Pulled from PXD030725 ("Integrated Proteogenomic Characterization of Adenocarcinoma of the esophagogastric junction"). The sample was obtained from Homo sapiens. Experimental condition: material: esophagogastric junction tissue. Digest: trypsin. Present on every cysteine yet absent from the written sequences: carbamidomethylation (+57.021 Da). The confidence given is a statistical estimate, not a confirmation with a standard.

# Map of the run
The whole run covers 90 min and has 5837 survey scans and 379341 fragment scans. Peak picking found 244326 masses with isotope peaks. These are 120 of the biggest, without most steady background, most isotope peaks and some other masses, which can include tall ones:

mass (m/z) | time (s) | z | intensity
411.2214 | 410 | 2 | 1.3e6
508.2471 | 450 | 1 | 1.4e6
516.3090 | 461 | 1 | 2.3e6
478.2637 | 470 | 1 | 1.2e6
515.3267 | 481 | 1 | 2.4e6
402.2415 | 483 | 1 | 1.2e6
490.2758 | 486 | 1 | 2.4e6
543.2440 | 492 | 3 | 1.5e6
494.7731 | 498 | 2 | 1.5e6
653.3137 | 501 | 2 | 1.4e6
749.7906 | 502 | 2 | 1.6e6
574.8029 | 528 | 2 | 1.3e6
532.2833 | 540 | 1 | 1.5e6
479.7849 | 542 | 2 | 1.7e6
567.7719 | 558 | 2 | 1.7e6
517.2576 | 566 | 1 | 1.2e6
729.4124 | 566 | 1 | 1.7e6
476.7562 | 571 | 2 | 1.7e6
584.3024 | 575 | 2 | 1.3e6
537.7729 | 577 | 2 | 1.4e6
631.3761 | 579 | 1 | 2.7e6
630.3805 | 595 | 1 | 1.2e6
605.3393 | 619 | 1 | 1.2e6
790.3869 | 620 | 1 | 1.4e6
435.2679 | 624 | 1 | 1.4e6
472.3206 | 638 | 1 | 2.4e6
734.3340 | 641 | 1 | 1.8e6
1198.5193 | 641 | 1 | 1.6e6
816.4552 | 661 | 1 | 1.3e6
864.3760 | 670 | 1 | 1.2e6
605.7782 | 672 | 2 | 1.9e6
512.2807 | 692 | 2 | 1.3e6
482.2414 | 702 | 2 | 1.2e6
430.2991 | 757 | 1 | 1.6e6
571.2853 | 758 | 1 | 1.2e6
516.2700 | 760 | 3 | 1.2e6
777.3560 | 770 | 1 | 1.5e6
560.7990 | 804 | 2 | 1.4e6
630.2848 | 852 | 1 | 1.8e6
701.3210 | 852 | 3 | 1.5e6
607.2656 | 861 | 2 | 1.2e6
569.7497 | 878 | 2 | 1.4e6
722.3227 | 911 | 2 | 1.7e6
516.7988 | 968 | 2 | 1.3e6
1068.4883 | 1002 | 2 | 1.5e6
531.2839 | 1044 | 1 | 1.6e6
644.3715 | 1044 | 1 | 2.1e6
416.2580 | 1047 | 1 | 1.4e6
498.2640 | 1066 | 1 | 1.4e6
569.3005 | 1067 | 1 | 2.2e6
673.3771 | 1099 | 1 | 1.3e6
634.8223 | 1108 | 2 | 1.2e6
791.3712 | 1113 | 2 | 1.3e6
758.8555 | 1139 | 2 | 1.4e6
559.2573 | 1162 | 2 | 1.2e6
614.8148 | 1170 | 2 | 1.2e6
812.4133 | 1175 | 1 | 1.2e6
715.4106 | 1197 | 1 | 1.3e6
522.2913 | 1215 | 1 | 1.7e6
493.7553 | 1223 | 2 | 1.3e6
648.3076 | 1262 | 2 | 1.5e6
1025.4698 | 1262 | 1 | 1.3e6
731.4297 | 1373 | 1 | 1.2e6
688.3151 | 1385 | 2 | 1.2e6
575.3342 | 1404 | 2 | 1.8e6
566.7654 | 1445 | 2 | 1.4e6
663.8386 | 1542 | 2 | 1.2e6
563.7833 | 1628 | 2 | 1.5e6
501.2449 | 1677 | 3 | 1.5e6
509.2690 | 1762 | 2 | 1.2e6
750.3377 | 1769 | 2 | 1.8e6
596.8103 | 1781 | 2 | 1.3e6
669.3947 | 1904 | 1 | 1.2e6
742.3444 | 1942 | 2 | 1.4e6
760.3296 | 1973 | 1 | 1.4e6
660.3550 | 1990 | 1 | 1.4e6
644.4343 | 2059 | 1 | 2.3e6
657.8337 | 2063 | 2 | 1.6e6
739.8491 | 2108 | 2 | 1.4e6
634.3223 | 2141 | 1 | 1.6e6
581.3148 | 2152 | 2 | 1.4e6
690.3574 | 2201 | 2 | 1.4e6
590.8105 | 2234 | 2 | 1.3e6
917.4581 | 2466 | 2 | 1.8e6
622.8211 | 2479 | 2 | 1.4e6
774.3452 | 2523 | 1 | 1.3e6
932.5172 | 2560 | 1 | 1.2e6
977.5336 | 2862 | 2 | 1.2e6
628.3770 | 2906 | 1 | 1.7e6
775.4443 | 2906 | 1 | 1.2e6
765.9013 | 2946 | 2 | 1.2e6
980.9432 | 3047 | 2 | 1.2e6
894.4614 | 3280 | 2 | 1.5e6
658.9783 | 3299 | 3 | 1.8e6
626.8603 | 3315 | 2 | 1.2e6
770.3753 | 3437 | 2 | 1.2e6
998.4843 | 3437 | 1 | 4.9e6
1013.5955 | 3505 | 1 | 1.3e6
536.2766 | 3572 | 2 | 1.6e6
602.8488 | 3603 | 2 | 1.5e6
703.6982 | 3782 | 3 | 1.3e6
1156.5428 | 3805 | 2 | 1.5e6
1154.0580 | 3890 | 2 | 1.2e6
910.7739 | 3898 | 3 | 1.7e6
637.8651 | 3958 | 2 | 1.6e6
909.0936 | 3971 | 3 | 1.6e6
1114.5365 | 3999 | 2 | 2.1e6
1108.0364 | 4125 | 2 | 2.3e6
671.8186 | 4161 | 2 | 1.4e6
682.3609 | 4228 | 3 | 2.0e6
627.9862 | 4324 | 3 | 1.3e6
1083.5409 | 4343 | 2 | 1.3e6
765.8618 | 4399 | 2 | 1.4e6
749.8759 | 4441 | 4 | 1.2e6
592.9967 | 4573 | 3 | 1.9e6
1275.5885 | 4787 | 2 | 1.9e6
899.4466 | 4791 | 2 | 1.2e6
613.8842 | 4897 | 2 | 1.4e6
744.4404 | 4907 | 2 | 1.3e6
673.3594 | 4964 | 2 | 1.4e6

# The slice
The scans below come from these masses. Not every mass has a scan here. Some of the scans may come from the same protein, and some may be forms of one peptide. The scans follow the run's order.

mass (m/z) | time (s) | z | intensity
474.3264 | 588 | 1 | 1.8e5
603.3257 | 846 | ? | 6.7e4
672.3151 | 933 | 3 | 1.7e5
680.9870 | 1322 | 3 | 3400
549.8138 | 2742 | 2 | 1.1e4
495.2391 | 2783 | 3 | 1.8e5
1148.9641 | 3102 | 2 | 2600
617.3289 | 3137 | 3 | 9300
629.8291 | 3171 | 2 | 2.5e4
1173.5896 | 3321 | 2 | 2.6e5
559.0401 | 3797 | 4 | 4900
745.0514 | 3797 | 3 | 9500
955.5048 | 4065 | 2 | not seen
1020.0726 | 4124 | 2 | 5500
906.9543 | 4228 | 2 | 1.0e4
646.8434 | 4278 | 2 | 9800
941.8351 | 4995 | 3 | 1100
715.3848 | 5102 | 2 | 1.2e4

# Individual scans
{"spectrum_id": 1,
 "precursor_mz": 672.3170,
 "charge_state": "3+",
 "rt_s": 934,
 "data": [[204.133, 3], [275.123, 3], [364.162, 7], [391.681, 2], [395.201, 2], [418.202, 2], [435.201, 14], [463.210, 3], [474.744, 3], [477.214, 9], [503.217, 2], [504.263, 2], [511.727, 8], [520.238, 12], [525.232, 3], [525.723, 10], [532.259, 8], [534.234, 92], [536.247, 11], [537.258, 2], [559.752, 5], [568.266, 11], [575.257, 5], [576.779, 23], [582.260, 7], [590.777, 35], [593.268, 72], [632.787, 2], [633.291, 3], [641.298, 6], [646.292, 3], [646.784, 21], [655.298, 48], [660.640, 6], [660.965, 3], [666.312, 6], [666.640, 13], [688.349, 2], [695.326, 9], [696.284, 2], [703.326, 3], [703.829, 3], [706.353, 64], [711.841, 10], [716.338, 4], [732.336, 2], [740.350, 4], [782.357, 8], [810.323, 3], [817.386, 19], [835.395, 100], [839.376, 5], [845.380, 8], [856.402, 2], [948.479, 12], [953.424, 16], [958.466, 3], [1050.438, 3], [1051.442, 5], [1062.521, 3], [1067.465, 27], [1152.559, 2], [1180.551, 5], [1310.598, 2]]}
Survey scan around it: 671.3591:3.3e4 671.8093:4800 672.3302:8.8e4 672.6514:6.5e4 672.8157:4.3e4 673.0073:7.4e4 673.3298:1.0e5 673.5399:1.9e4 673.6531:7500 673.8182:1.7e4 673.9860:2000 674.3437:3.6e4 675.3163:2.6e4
Peptide: TGVHHYSGNNIELGTACGK 0.99
Source protein: Large ribosomal subunit protein eL30 (RPL30, P62888)
Explained peaks: y2 = 204.13, internal HH = 275.12, y3 = 364.16, b7++ = 391.68, b4 = 395.20, y8++ = 418.20, y4 = 435.20, y9++ = 474.74, b9++ = 477.21, a5 = 504.26, b10-H2O++ = 525.23, b10-NH3++ = 525.72, b5 = 532.26, b10++ = 534.23, y5 = 536.25, internal VHHY = 537.26, y6-H2O = 575.26, b11-NH3++ = 582.26, b11++ = 590.78, y6 = 593.27, b12-H2O++ = 646.29, b12-NH3++ = 646.78, b12++ = 655.30, prec-H2O+++ = 666.31, prec-NH3+++ = 666.64, y7-H2O = 688.35, b6 = 695.33, b13-NH3++ = 703.33, b13-NH3++ M+1 = 703.83, y7 = 706.35, b13++ = 711.84, b14++ = 740.35, b7 = 782.36, y8-H2O = 817.39, y8 = 835.40, b8 = 839.38, y9 = 948.48, b9 = 953.42, b10-NH3 = 1050.44, y10 = 1062.52, b10 = 1067.47, b11 = 1180.55

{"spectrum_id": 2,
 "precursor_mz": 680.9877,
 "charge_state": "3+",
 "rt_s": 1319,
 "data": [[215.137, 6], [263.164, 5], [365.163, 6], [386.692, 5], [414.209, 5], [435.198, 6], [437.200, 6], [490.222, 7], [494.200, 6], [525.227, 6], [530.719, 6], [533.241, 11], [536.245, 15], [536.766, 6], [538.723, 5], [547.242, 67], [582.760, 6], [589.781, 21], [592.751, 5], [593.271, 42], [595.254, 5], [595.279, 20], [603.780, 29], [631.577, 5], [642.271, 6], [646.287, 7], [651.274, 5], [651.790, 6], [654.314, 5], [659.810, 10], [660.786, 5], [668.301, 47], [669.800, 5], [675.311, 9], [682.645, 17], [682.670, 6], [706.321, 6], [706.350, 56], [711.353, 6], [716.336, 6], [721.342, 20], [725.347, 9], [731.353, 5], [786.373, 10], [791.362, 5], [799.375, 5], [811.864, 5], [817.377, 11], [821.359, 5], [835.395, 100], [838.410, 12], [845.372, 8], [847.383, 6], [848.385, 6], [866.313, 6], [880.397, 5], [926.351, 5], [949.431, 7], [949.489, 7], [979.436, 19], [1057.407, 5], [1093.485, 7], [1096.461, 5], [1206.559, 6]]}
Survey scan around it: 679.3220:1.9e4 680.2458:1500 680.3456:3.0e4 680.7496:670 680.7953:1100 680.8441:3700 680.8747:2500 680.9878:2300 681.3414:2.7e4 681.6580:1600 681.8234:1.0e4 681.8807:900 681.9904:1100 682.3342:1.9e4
Peptide: unknown

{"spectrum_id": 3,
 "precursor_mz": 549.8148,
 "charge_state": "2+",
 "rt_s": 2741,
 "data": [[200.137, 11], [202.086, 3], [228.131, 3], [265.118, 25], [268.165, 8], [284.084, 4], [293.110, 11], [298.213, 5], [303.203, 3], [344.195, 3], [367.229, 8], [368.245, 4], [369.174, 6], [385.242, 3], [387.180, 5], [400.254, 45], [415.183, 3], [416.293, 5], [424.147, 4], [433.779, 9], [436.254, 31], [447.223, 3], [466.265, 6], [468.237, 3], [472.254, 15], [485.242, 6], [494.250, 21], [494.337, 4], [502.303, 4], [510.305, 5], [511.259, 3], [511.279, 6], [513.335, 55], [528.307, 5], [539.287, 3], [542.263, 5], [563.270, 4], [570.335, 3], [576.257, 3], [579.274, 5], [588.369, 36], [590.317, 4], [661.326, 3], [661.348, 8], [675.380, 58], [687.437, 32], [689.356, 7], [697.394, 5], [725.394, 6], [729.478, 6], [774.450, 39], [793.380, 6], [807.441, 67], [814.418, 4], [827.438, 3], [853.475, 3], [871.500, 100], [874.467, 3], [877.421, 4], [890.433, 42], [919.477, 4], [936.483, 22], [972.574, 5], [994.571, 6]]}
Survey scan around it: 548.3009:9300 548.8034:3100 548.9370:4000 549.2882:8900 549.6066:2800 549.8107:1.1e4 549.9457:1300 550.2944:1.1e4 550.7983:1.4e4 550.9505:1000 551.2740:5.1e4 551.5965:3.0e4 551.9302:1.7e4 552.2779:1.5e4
Peptide: NLPVFQPGVK 0.95
Source protein: Exocyst complex component 7 (EXOC7, Q9UPT5)
Explained peaks: a2 = 200.14, b2 = 228.13, y3 = 303.20, internal PVF = 344.20, y4 = 400.25, y8++ = 436.25, internal PVFQ = 472.25, y5-NH3 = 511.28, y5 = 528.31, y6 = 675.38, y7 = 774.45, y8 = 871.50

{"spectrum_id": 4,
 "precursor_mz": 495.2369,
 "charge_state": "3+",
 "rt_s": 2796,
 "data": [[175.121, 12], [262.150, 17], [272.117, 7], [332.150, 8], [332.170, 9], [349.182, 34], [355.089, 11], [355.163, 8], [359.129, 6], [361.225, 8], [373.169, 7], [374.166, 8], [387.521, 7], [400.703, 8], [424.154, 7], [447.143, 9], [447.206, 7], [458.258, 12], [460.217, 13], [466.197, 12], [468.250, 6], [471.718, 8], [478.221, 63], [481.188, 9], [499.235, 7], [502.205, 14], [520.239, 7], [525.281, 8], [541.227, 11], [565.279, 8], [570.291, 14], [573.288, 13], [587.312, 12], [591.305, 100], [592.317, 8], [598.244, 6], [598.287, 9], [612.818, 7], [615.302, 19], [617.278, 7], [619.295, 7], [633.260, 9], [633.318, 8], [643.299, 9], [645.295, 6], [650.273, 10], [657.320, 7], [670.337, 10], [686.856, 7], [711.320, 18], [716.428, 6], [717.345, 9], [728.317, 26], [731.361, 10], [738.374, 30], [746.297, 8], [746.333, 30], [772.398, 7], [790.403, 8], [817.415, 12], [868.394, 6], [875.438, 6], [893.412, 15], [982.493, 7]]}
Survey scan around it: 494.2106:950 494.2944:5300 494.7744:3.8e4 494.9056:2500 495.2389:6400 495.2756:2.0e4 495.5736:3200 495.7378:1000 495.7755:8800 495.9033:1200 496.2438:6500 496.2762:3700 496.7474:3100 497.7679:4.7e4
Peptide: EKDIEMFLESSR 0.99
Source protein: Striatin-interacting protein 1 (STRIP1, Q5VSL9)
Explained peaks: y1 = 175.12, y2 = 262.15, y3 = 349.18, b3-H2O = 355.16, b3 = 373.17, b7++ = 447.21, y4-H2O = 460.22, b4-H2O = 468.25, y4 = 478.22, y5-H2O = 573.29, y5 = 591.31, b5 = 615.30, b6-H2O = 728.32, y6 = 738.37, b6 = 746.33, b7 = 893.41

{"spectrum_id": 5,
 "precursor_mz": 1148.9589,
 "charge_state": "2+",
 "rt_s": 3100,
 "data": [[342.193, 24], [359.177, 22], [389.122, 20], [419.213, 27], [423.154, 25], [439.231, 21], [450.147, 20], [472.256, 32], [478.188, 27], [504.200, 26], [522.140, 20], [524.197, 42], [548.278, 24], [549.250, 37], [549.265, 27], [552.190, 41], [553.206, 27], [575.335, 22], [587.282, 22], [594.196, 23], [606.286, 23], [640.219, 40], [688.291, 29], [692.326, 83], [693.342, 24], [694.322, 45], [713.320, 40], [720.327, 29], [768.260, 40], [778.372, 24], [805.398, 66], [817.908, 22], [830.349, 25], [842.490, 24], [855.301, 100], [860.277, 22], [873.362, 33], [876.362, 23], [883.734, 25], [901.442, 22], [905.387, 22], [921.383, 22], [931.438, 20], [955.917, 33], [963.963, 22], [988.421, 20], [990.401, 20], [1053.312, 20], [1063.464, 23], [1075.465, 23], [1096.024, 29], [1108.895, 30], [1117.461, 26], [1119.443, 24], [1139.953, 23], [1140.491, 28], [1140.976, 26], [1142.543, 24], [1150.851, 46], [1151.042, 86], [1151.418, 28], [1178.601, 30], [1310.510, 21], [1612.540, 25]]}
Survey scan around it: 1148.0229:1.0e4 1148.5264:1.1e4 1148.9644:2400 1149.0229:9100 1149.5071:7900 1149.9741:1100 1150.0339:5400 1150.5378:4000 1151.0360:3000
Peptide: DSEGYSESPDLEFEYADTDK 0.90
Source protein: Striatin-interacting protein 1 (STRIP1, Q5VSL9)
Explained peaks: b4 = 389.12, a5 = 524.20, y5 = 549.25, b5 = 552.19, b7 = 768.26, b8 = 855.30, y15++ = 873.36, y8 = 988.42, y9 = 1117.46, prec-H2O++ = 1139.95
Apparently also in the isolation window: NMLIDCENQCVIISGESGAGK, 2+, precursor 1148.02. Ions: b4 = 472.26, b5 = 587.28, y9 = 805.40, b8 = 990.40

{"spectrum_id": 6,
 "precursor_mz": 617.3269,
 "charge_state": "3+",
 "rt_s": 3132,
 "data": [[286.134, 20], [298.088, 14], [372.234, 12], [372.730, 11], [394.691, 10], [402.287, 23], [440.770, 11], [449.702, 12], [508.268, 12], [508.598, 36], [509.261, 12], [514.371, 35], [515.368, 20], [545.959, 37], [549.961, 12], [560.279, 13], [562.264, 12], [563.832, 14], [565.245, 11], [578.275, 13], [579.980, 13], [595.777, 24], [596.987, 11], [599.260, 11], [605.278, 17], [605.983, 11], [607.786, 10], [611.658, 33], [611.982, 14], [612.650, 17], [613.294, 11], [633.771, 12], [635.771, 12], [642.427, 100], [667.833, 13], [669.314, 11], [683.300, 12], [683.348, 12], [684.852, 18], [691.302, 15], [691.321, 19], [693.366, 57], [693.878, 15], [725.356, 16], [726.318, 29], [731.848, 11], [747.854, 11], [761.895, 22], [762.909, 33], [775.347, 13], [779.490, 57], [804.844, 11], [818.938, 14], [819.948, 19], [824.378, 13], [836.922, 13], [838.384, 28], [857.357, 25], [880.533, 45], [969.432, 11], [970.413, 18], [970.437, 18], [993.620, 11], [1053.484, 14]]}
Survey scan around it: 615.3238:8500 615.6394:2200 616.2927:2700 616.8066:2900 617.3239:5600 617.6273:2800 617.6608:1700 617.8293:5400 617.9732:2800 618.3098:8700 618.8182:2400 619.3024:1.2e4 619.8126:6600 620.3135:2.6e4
Peptide: DVIHCTMITHQILLR 0.99
Source protein: tRNA (guanosine(18)-2'-O)-methyltransferase TARBP1 (TARBP1, Q13395)
Explained peaks: y7++ = 440.77, y12+++ = 508.27, y4 = 514.37, b10-H2O++ = 595.78, prec-NH3+++ = 611.66, y5 = 642.43, y11-NH3++ = 684.85, y11++ = 693.37, b12++ = 725.36, b6 = 726.32, y12++ = 761.90, y6 = 779.49, b7 = 857.36, y7 = 880.53, b8 = 970.44, y8 = 993.62, b9-H2O = 1053.48

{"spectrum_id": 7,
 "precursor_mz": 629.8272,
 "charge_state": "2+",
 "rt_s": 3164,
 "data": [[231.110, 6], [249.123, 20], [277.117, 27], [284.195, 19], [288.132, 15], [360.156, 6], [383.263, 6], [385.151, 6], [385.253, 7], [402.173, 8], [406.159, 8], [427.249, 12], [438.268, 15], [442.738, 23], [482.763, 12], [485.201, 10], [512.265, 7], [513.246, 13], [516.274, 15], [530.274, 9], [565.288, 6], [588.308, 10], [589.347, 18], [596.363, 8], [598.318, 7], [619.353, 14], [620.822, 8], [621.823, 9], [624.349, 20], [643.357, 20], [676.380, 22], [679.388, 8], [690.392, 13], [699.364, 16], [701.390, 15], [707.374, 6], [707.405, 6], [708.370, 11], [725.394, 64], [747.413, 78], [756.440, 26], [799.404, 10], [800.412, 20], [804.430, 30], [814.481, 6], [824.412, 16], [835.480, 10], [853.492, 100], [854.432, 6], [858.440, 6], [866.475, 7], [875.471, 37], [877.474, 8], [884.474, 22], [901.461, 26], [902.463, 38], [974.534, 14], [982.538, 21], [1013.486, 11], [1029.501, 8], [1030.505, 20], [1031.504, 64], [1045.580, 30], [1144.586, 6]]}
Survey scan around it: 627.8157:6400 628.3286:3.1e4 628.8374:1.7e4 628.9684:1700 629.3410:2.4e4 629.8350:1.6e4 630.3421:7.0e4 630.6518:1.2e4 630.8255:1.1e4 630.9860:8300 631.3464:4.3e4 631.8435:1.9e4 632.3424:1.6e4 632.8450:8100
Peptide: EFEPLPNWVK 0.99
Source protein: Putative endoplasmin-like protein (HSP90B2P, Q58FF3)
Explained peaks: a2 = 249.12, b2 = 277.12, b3 = 406.16, y7++ = 427.25, y8-H2O++ = 482.76, b4-H2O = 485.20, prec-H2O++ = 620.82, y5 = 643.36, y6 = 756.44, y7 = 853.49, y8 = 982.54, b8 = 1013.49

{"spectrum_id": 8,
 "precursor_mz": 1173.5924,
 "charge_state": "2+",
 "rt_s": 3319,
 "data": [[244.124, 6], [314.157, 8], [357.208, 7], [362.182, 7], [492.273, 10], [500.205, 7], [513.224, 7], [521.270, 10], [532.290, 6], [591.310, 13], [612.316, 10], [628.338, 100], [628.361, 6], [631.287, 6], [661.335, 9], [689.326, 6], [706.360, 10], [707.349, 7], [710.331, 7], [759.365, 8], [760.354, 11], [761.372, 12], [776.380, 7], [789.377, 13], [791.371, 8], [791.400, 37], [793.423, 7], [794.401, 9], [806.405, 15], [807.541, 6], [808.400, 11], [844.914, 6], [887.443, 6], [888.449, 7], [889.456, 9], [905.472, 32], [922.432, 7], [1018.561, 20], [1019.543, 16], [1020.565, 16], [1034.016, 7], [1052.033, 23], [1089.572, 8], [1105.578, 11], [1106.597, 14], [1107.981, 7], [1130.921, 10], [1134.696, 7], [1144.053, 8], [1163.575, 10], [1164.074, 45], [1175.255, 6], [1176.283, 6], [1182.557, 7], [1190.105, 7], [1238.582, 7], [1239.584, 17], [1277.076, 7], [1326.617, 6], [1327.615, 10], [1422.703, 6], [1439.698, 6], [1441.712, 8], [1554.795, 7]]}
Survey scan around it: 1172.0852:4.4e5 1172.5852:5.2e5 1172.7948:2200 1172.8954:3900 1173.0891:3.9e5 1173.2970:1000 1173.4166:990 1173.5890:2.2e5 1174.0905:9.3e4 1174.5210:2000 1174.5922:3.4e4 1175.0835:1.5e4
Peptide: unknown

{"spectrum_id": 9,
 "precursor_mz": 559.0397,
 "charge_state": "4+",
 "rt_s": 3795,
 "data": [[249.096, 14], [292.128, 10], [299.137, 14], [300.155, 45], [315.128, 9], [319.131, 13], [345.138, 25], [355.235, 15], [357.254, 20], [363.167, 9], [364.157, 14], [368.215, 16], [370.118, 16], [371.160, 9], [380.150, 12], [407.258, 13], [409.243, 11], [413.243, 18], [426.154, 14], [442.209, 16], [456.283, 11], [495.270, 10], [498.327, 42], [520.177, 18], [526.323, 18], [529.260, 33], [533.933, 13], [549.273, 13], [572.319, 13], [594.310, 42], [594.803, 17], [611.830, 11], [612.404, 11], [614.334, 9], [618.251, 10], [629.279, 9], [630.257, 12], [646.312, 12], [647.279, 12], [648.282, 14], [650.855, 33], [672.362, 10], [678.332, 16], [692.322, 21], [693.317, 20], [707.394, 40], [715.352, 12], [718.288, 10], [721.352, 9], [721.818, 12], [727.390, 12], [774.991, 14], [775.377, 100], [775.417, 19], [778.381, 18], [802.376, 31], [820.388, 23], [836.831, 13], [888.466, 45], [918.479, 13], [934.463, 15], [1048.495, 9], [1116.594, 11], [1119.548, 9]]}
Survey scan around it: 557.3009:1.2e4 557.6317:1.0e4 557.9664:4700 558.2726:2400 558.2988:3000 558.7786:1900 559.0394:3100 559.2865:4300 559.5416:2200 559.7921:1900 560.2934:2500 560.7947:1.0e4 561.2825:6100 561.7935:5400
Peptide: LAQSEYQLLADIIPEHHQK 0.99
Source protein: Exocyst complex component 7 (EXOC7, Q9UPT5)
Explained peaks: internal LAD = 300.16, internal QSE = 345.14, internal QLL = 355.24, b5 = 529.26, y10++ = 594.31, internal PEHHQ = 629.28, y11++ = 650.86, y5 = 678.33, b6 = 692.32, y12++ = 707.39, y6 = 775.38, b7-H2O = 802.38, b7 = 820.39, y7 = 888.47

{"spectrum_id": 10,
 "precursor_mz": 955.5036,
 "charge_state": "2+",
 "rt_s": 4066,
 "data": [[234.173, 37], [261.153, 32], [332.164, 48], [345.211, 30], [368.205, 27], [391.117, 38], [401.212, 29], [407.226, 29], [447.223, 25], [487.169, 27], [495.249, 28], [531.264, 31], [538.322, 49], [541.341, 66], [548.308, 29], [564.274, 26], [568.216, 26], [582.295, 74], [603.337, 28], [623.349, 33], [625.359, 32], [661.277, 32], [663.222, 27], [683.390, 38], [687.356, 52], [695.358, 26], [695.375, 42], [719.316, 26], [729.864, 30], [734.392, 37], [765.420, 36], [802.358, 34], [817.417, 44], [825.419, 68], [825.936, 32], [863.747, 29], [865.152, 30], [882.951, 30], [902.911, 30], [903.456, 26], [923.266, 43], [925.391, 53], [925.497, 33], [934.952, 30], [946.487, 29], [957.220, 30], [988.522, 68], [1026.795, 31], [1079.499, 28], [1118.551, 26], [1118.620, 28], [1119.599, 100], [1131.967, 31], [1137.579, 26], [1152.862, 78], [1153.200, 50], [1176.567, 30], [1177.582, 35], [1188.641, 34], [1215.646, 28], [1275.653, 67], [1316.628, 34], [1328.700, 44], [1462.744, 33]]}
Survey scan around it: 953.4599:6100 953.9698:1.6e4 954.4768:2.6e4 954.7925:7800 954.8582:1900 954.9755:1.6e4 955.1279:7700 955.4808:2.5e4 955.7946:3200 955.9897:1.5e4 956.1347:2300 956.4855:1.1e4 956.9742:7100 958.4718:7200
Peptide: FIGYTLGSDTNTVVGLPR 0.45
Source protein: Striatin-interacting protein 1 (STRIP1, Q5VSL9), if the peptide is right
Explained peaks: b2 = 261.15, y5 = 541.34, b5-H2O = 564.27, b5 = 582.30, b6 = 695.38, b7-H2O = 734.39, y16++ = 825.42, prec-H2O++ = 946.49, y12 = 1215.65, y13 = 1328.70

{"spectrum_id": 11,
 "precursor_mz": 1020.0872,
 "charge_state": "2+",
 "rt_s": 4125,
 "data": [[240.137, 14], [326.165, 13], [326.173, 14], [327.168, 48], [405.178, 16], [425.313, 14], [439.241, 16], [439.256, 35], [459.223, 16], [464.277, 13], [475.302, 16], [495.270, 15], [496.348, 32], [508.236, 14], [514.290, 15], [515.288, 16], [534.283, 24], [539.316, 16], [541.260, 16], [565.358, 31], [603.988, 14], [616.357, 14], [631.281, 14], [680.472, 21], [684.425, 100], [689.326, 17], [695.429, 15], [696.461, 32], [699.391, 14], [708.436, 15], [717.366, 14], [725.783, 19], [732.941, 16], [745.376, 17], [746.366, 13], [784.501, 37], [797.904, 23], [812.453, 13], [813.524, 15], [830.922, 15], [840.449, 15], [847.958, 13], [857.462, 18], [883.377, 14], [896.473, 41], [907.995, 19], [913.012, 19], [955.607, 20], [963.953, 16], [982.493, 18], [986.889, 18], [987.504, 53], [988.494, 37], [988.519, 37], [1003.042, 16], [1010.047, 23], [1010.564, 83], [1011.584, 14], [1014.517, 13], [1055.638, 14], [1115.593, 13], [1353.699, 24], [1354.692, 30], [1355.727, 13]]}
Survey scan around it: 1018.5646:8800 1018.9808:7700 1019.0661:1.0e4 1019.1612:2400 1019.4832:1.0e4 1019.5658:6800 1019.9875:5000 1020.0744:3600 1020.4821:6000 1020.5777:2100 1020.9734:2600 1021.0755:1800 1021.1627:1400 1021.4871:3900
Peptide: LIVVASLIDKPTNLGGLCR 0.90
Source protein: tRNA (guanosine(18)-2'-O)-methyltransferase TARBP1 (TARBP1, Q13395)
Explained peaks: b4 = 425.31, b5 = 496.35, b7 = 696.46, y16++ = 857.46, y9 = 987.50, prec-NH3++ = 1011.58, y10 = 1115.59

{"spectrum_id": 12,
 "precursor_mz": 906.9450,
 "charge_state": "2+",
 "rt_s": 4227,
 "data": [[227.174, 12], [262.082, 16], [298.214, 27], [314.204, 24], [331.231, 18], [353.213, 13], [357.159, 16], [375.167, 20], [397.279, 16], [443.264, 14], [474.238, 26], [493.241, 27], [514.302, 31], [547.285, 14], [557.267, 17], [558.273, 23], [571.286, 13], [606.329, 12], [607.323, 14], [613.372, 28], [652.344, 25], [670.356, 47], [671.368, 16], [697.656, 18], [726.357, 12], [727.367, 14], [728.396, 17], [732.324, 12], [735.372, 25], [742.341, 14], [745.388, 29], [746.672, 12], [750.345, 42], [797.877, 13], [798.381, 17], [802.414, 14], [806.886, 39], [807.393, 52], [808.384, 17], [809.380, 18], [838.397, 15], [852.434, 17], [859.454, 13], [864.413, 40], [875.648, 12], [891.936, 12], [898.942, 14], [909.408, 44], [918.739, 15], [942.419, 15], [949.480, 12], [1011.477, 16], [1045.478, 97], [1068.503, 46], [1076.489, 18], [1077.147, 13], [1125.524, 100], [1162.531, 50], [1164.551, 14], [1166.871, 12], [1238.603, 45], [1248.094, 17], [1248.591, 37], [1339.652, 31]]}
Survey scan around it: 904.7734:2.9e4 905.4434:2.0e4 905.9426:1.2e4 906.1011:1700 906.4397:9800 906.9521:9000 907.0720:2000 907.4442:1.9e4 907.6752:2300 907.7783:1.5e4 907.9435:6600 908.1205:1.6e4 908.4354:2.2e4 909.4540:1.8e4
Peptide: TVLCTLGGFEELQSMK 0.99
Source protein: Striatin-interacting protein 1 (STRIP1, Q5VSL9)
Explained peaks: b3 = 314.20, internal LCT-H2O = 357.16, internal LCT = 375.17, b4 = 474.24, y4 = 493.24, b5-H2O = 557.27, y5 = 606.33, b6-H2O = 670.36, y6 = 735.37, b7 = 745.39, y13++ = 750.35, y14-H2O++ = 797.88, y14-NH3++ = 798.38, b8 = 802.41, y14++ = 806.89, y14++ M+1 = 807.39, y7 = 864.41, b9 = 949.48, y8 = 1011.48, y9 = 1068.50, y10 = 1125.52, y11 = 1238.60, y12 = 1339.65

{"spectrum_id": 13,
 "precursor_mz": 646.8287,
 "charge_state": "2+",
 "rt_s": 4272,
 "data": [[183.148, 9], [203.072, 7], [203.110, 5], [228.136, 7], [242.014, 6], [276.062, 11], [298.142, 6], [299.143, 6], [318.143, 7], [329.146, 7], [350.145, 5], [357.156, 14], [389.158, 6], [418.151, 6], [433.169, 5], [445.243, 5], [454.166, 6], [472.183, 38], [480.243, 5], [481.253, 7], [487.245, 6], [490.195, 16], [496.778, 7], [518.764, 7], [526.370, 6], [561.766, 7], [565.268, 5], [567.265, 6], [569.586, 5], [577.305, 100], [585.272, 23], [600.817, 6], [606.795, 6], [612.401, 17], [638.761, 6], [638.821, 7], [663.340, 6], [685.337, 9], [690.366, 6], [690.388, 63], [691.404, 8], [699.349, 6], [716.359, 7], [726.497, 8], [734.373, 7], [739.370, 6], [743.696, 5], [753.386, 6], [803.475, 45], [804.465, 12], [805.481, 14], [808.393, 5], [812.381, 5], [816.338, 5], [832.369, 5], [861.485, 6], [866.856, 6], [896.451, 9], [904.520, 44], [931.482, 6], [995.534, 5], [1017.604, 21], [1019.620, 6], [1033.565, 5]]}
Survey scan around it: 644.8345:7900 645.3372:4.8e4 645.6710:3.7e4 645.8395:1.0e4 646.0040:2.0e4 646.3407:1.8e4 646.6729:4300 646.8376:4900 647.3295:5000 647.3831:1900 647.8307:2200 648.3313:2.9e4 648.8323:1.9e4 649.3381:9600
Peptide: DCLTLIPAFSR 0.99
Source protein: NADPH-dependent diflavin oxidoreductase 1 (NDOR1, Q9UHB4)
Explained peaks: b2 = 276.06, b4-H2O = 472.18, b4 = 490.20, y5 = 577.31, b5-H2O = 585.27, y6 = 690.39, b6 = 716.36, y7 = 803.48, y8 = 904.52, y9 = 1017.60

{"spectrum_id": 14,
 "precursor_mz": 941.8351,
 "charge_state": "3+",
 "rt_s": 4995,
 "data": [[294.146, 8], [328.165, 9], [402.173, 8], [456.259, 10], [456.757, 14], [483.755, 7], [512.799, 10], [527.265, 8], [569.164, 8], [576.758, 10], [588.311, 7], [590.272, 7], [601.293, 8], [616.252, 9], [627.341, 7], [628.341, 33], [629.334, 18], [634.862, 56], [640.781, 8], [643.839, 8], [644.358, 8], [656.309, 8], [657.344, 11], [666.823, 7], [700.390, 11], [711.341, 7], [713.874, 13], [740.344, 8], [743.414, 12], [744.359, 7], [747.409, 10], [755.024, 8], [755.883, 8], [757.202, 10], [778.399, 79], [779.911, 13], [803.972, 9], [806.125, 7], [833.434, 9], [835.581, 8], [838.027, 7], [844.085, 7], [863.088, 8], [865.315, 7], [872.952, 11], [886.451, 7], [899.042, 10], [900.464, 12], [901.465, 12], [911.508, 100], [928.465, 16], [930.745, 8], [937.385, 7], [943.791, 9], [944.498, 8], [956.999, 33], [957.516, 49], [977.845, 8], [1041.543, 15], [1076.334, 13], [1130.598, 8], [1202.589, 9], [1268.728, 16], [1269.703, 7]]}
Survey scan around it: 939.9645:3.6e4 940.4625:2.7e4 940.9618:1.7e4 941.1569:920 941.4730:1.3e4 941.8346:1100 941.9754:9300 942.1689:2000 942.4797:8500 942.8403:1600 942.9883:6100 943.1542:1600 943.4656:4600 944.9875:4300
Peptide: YHTLIPTTGSEILEPFLPAVQMPIR 0.90
Source protein: tRNA (guanosine(18)-2'-O)-methyltransferase TARBP1 (TARBP1, Q13395)
Explained peaks: b3 = 402.17, y8++ = 456.26, b9-H2O++ = 483.76, y9++ = 512.80, b10-H2O++ = 527.27, b5 = 628.34, y11++ = 634.86, y5 = 644.36, b12++ = 657.34, b13++ = 713.87, y6 = 743.41, y13-NH3++ = 747.41, b14++ = 778.40, b16++ = 900.46, y8 = 911.51, b17++ = 957.00, y19-NH3++ = 1041.54, y11 = 1268.73

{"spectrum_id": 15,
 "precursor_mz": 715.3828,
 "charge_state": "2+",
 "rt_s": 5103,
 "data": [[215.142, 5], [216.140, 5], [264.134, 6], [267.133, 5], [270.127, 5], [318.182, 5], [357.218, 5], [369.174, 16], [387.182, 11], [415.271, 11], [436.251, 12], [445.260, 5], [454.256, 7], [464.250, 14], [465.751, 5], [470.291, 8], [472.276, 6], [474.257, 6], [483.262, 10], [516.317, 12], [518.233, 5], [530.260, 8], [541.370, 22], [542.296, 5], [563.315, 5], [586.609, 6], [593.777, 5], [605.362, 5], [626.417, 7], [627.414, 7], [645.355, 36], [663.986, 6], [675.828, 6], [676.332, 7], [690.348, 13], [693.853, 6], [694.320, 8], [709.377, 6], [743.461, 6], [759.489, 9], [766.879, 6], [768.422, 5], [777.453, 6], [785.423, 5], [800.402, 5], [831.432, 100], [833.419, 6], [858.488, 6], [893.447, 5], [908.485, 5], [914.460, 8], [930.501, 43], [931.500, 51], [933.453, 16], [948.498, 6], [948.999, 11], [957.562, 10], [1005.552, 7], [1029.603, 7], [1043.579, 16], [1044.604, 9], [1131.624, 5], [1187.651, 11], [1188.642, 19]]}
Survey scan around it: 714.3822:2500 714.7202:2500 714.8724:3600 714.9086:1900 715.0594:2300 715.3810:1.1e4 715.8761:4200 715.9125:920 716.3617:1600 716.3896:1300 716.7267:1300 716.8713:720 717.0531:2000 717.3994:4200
Peptide: ELGSLVWELLDR 0.99
Source protein: NADPH-dependent diflavin oxidoreductase 1 (NDOR1, Q9UHB4)
Explained peaks: a2 = 215.14, b4-H2O = 369.17, b4 = 387.18, y7++ = 465.75, y4 = 516.32, internal WELL = 542.30, y5 = 645.36, b7 = 785.42, y6 = 831.43, b8 = 914.46, y7 = 930.50, y8 = 1043.58, y10 = 1187.65

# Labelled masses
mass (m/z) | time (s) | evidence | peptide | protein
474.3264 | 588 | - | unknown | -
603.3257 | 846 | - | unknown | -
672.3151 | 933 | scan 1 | TGVHHYSGNNIELGTACGK | RPL30
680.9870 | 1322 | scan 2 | unknown | -
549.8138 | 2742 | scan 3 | NLPVFQPGVK | EXOC7
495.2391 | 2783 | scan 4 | EKDIEMFLESSR | STRIP1
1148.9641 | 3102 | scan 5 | DSEGYSESPDLEFEYADTDK | STRIP1
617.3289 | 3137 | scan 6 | DVIHCTMITHQILLR | TARBP1
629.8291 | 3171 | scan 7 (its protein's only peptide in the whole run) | EFEPLPNWVK | HSP90B2P (rests on one peptide)
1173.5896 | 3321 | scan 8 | unknown | -
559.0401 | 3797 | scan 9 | LAQSEYQLLADIIPEHHQK | EXOC7
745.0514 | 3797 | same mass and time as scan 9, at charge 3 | LAQSEYQLLADIIPEHHQK | EXOC7
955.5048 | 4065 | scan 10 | FIGYTLGSDTNTVVGLPR (only a guess) | STRIP1, if the peptide is right
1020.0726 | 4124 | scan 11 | LIVVASLIDKPTNLGGLCR | TARBP1
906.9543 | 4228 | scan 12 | TVLCTLGGFEELQSMK | STRIP1
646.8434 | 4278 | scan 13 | DCLTLIPAFSR | NDOR1
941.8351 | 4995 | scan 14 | YHTLIPTTGSEILEPFLPAVQMPIR | TARBP1
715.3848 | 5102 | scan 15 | ELGSLVWELLDR | NDOR1

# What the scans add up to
- Scans 3 and 9: 2 peptides of Exocyst complex component 7 (EXOC7, Q9UPT5). These scans cover residues 374-392 and 634-643 of its 735 residues.
- Scans 4, 5 and 12: 3 peptides of Striatin-interacting protein 1 (STRIP1, Q5VSL9). These scans cover residues 58-77, 293-308 and 430-441 of its 837 residues. Scan 10 may belong here too.
- Scans 6, 11 and 14: 3 peptides of tRNA (guanosine(18)-2'-O)-methyltransferase TARBP1 (TARBP1, Q13395). These scans cover residues 513-527, 903-927 and 1464-1482 of its 1621 residues.
- Scans 13 and 15: 2 peptides of NADPH-dependent diflavin oxidoreductase 1 (NDOR1, Q9UHB4). These scans cover residues 506-516 and 530-541 of its 597 residues.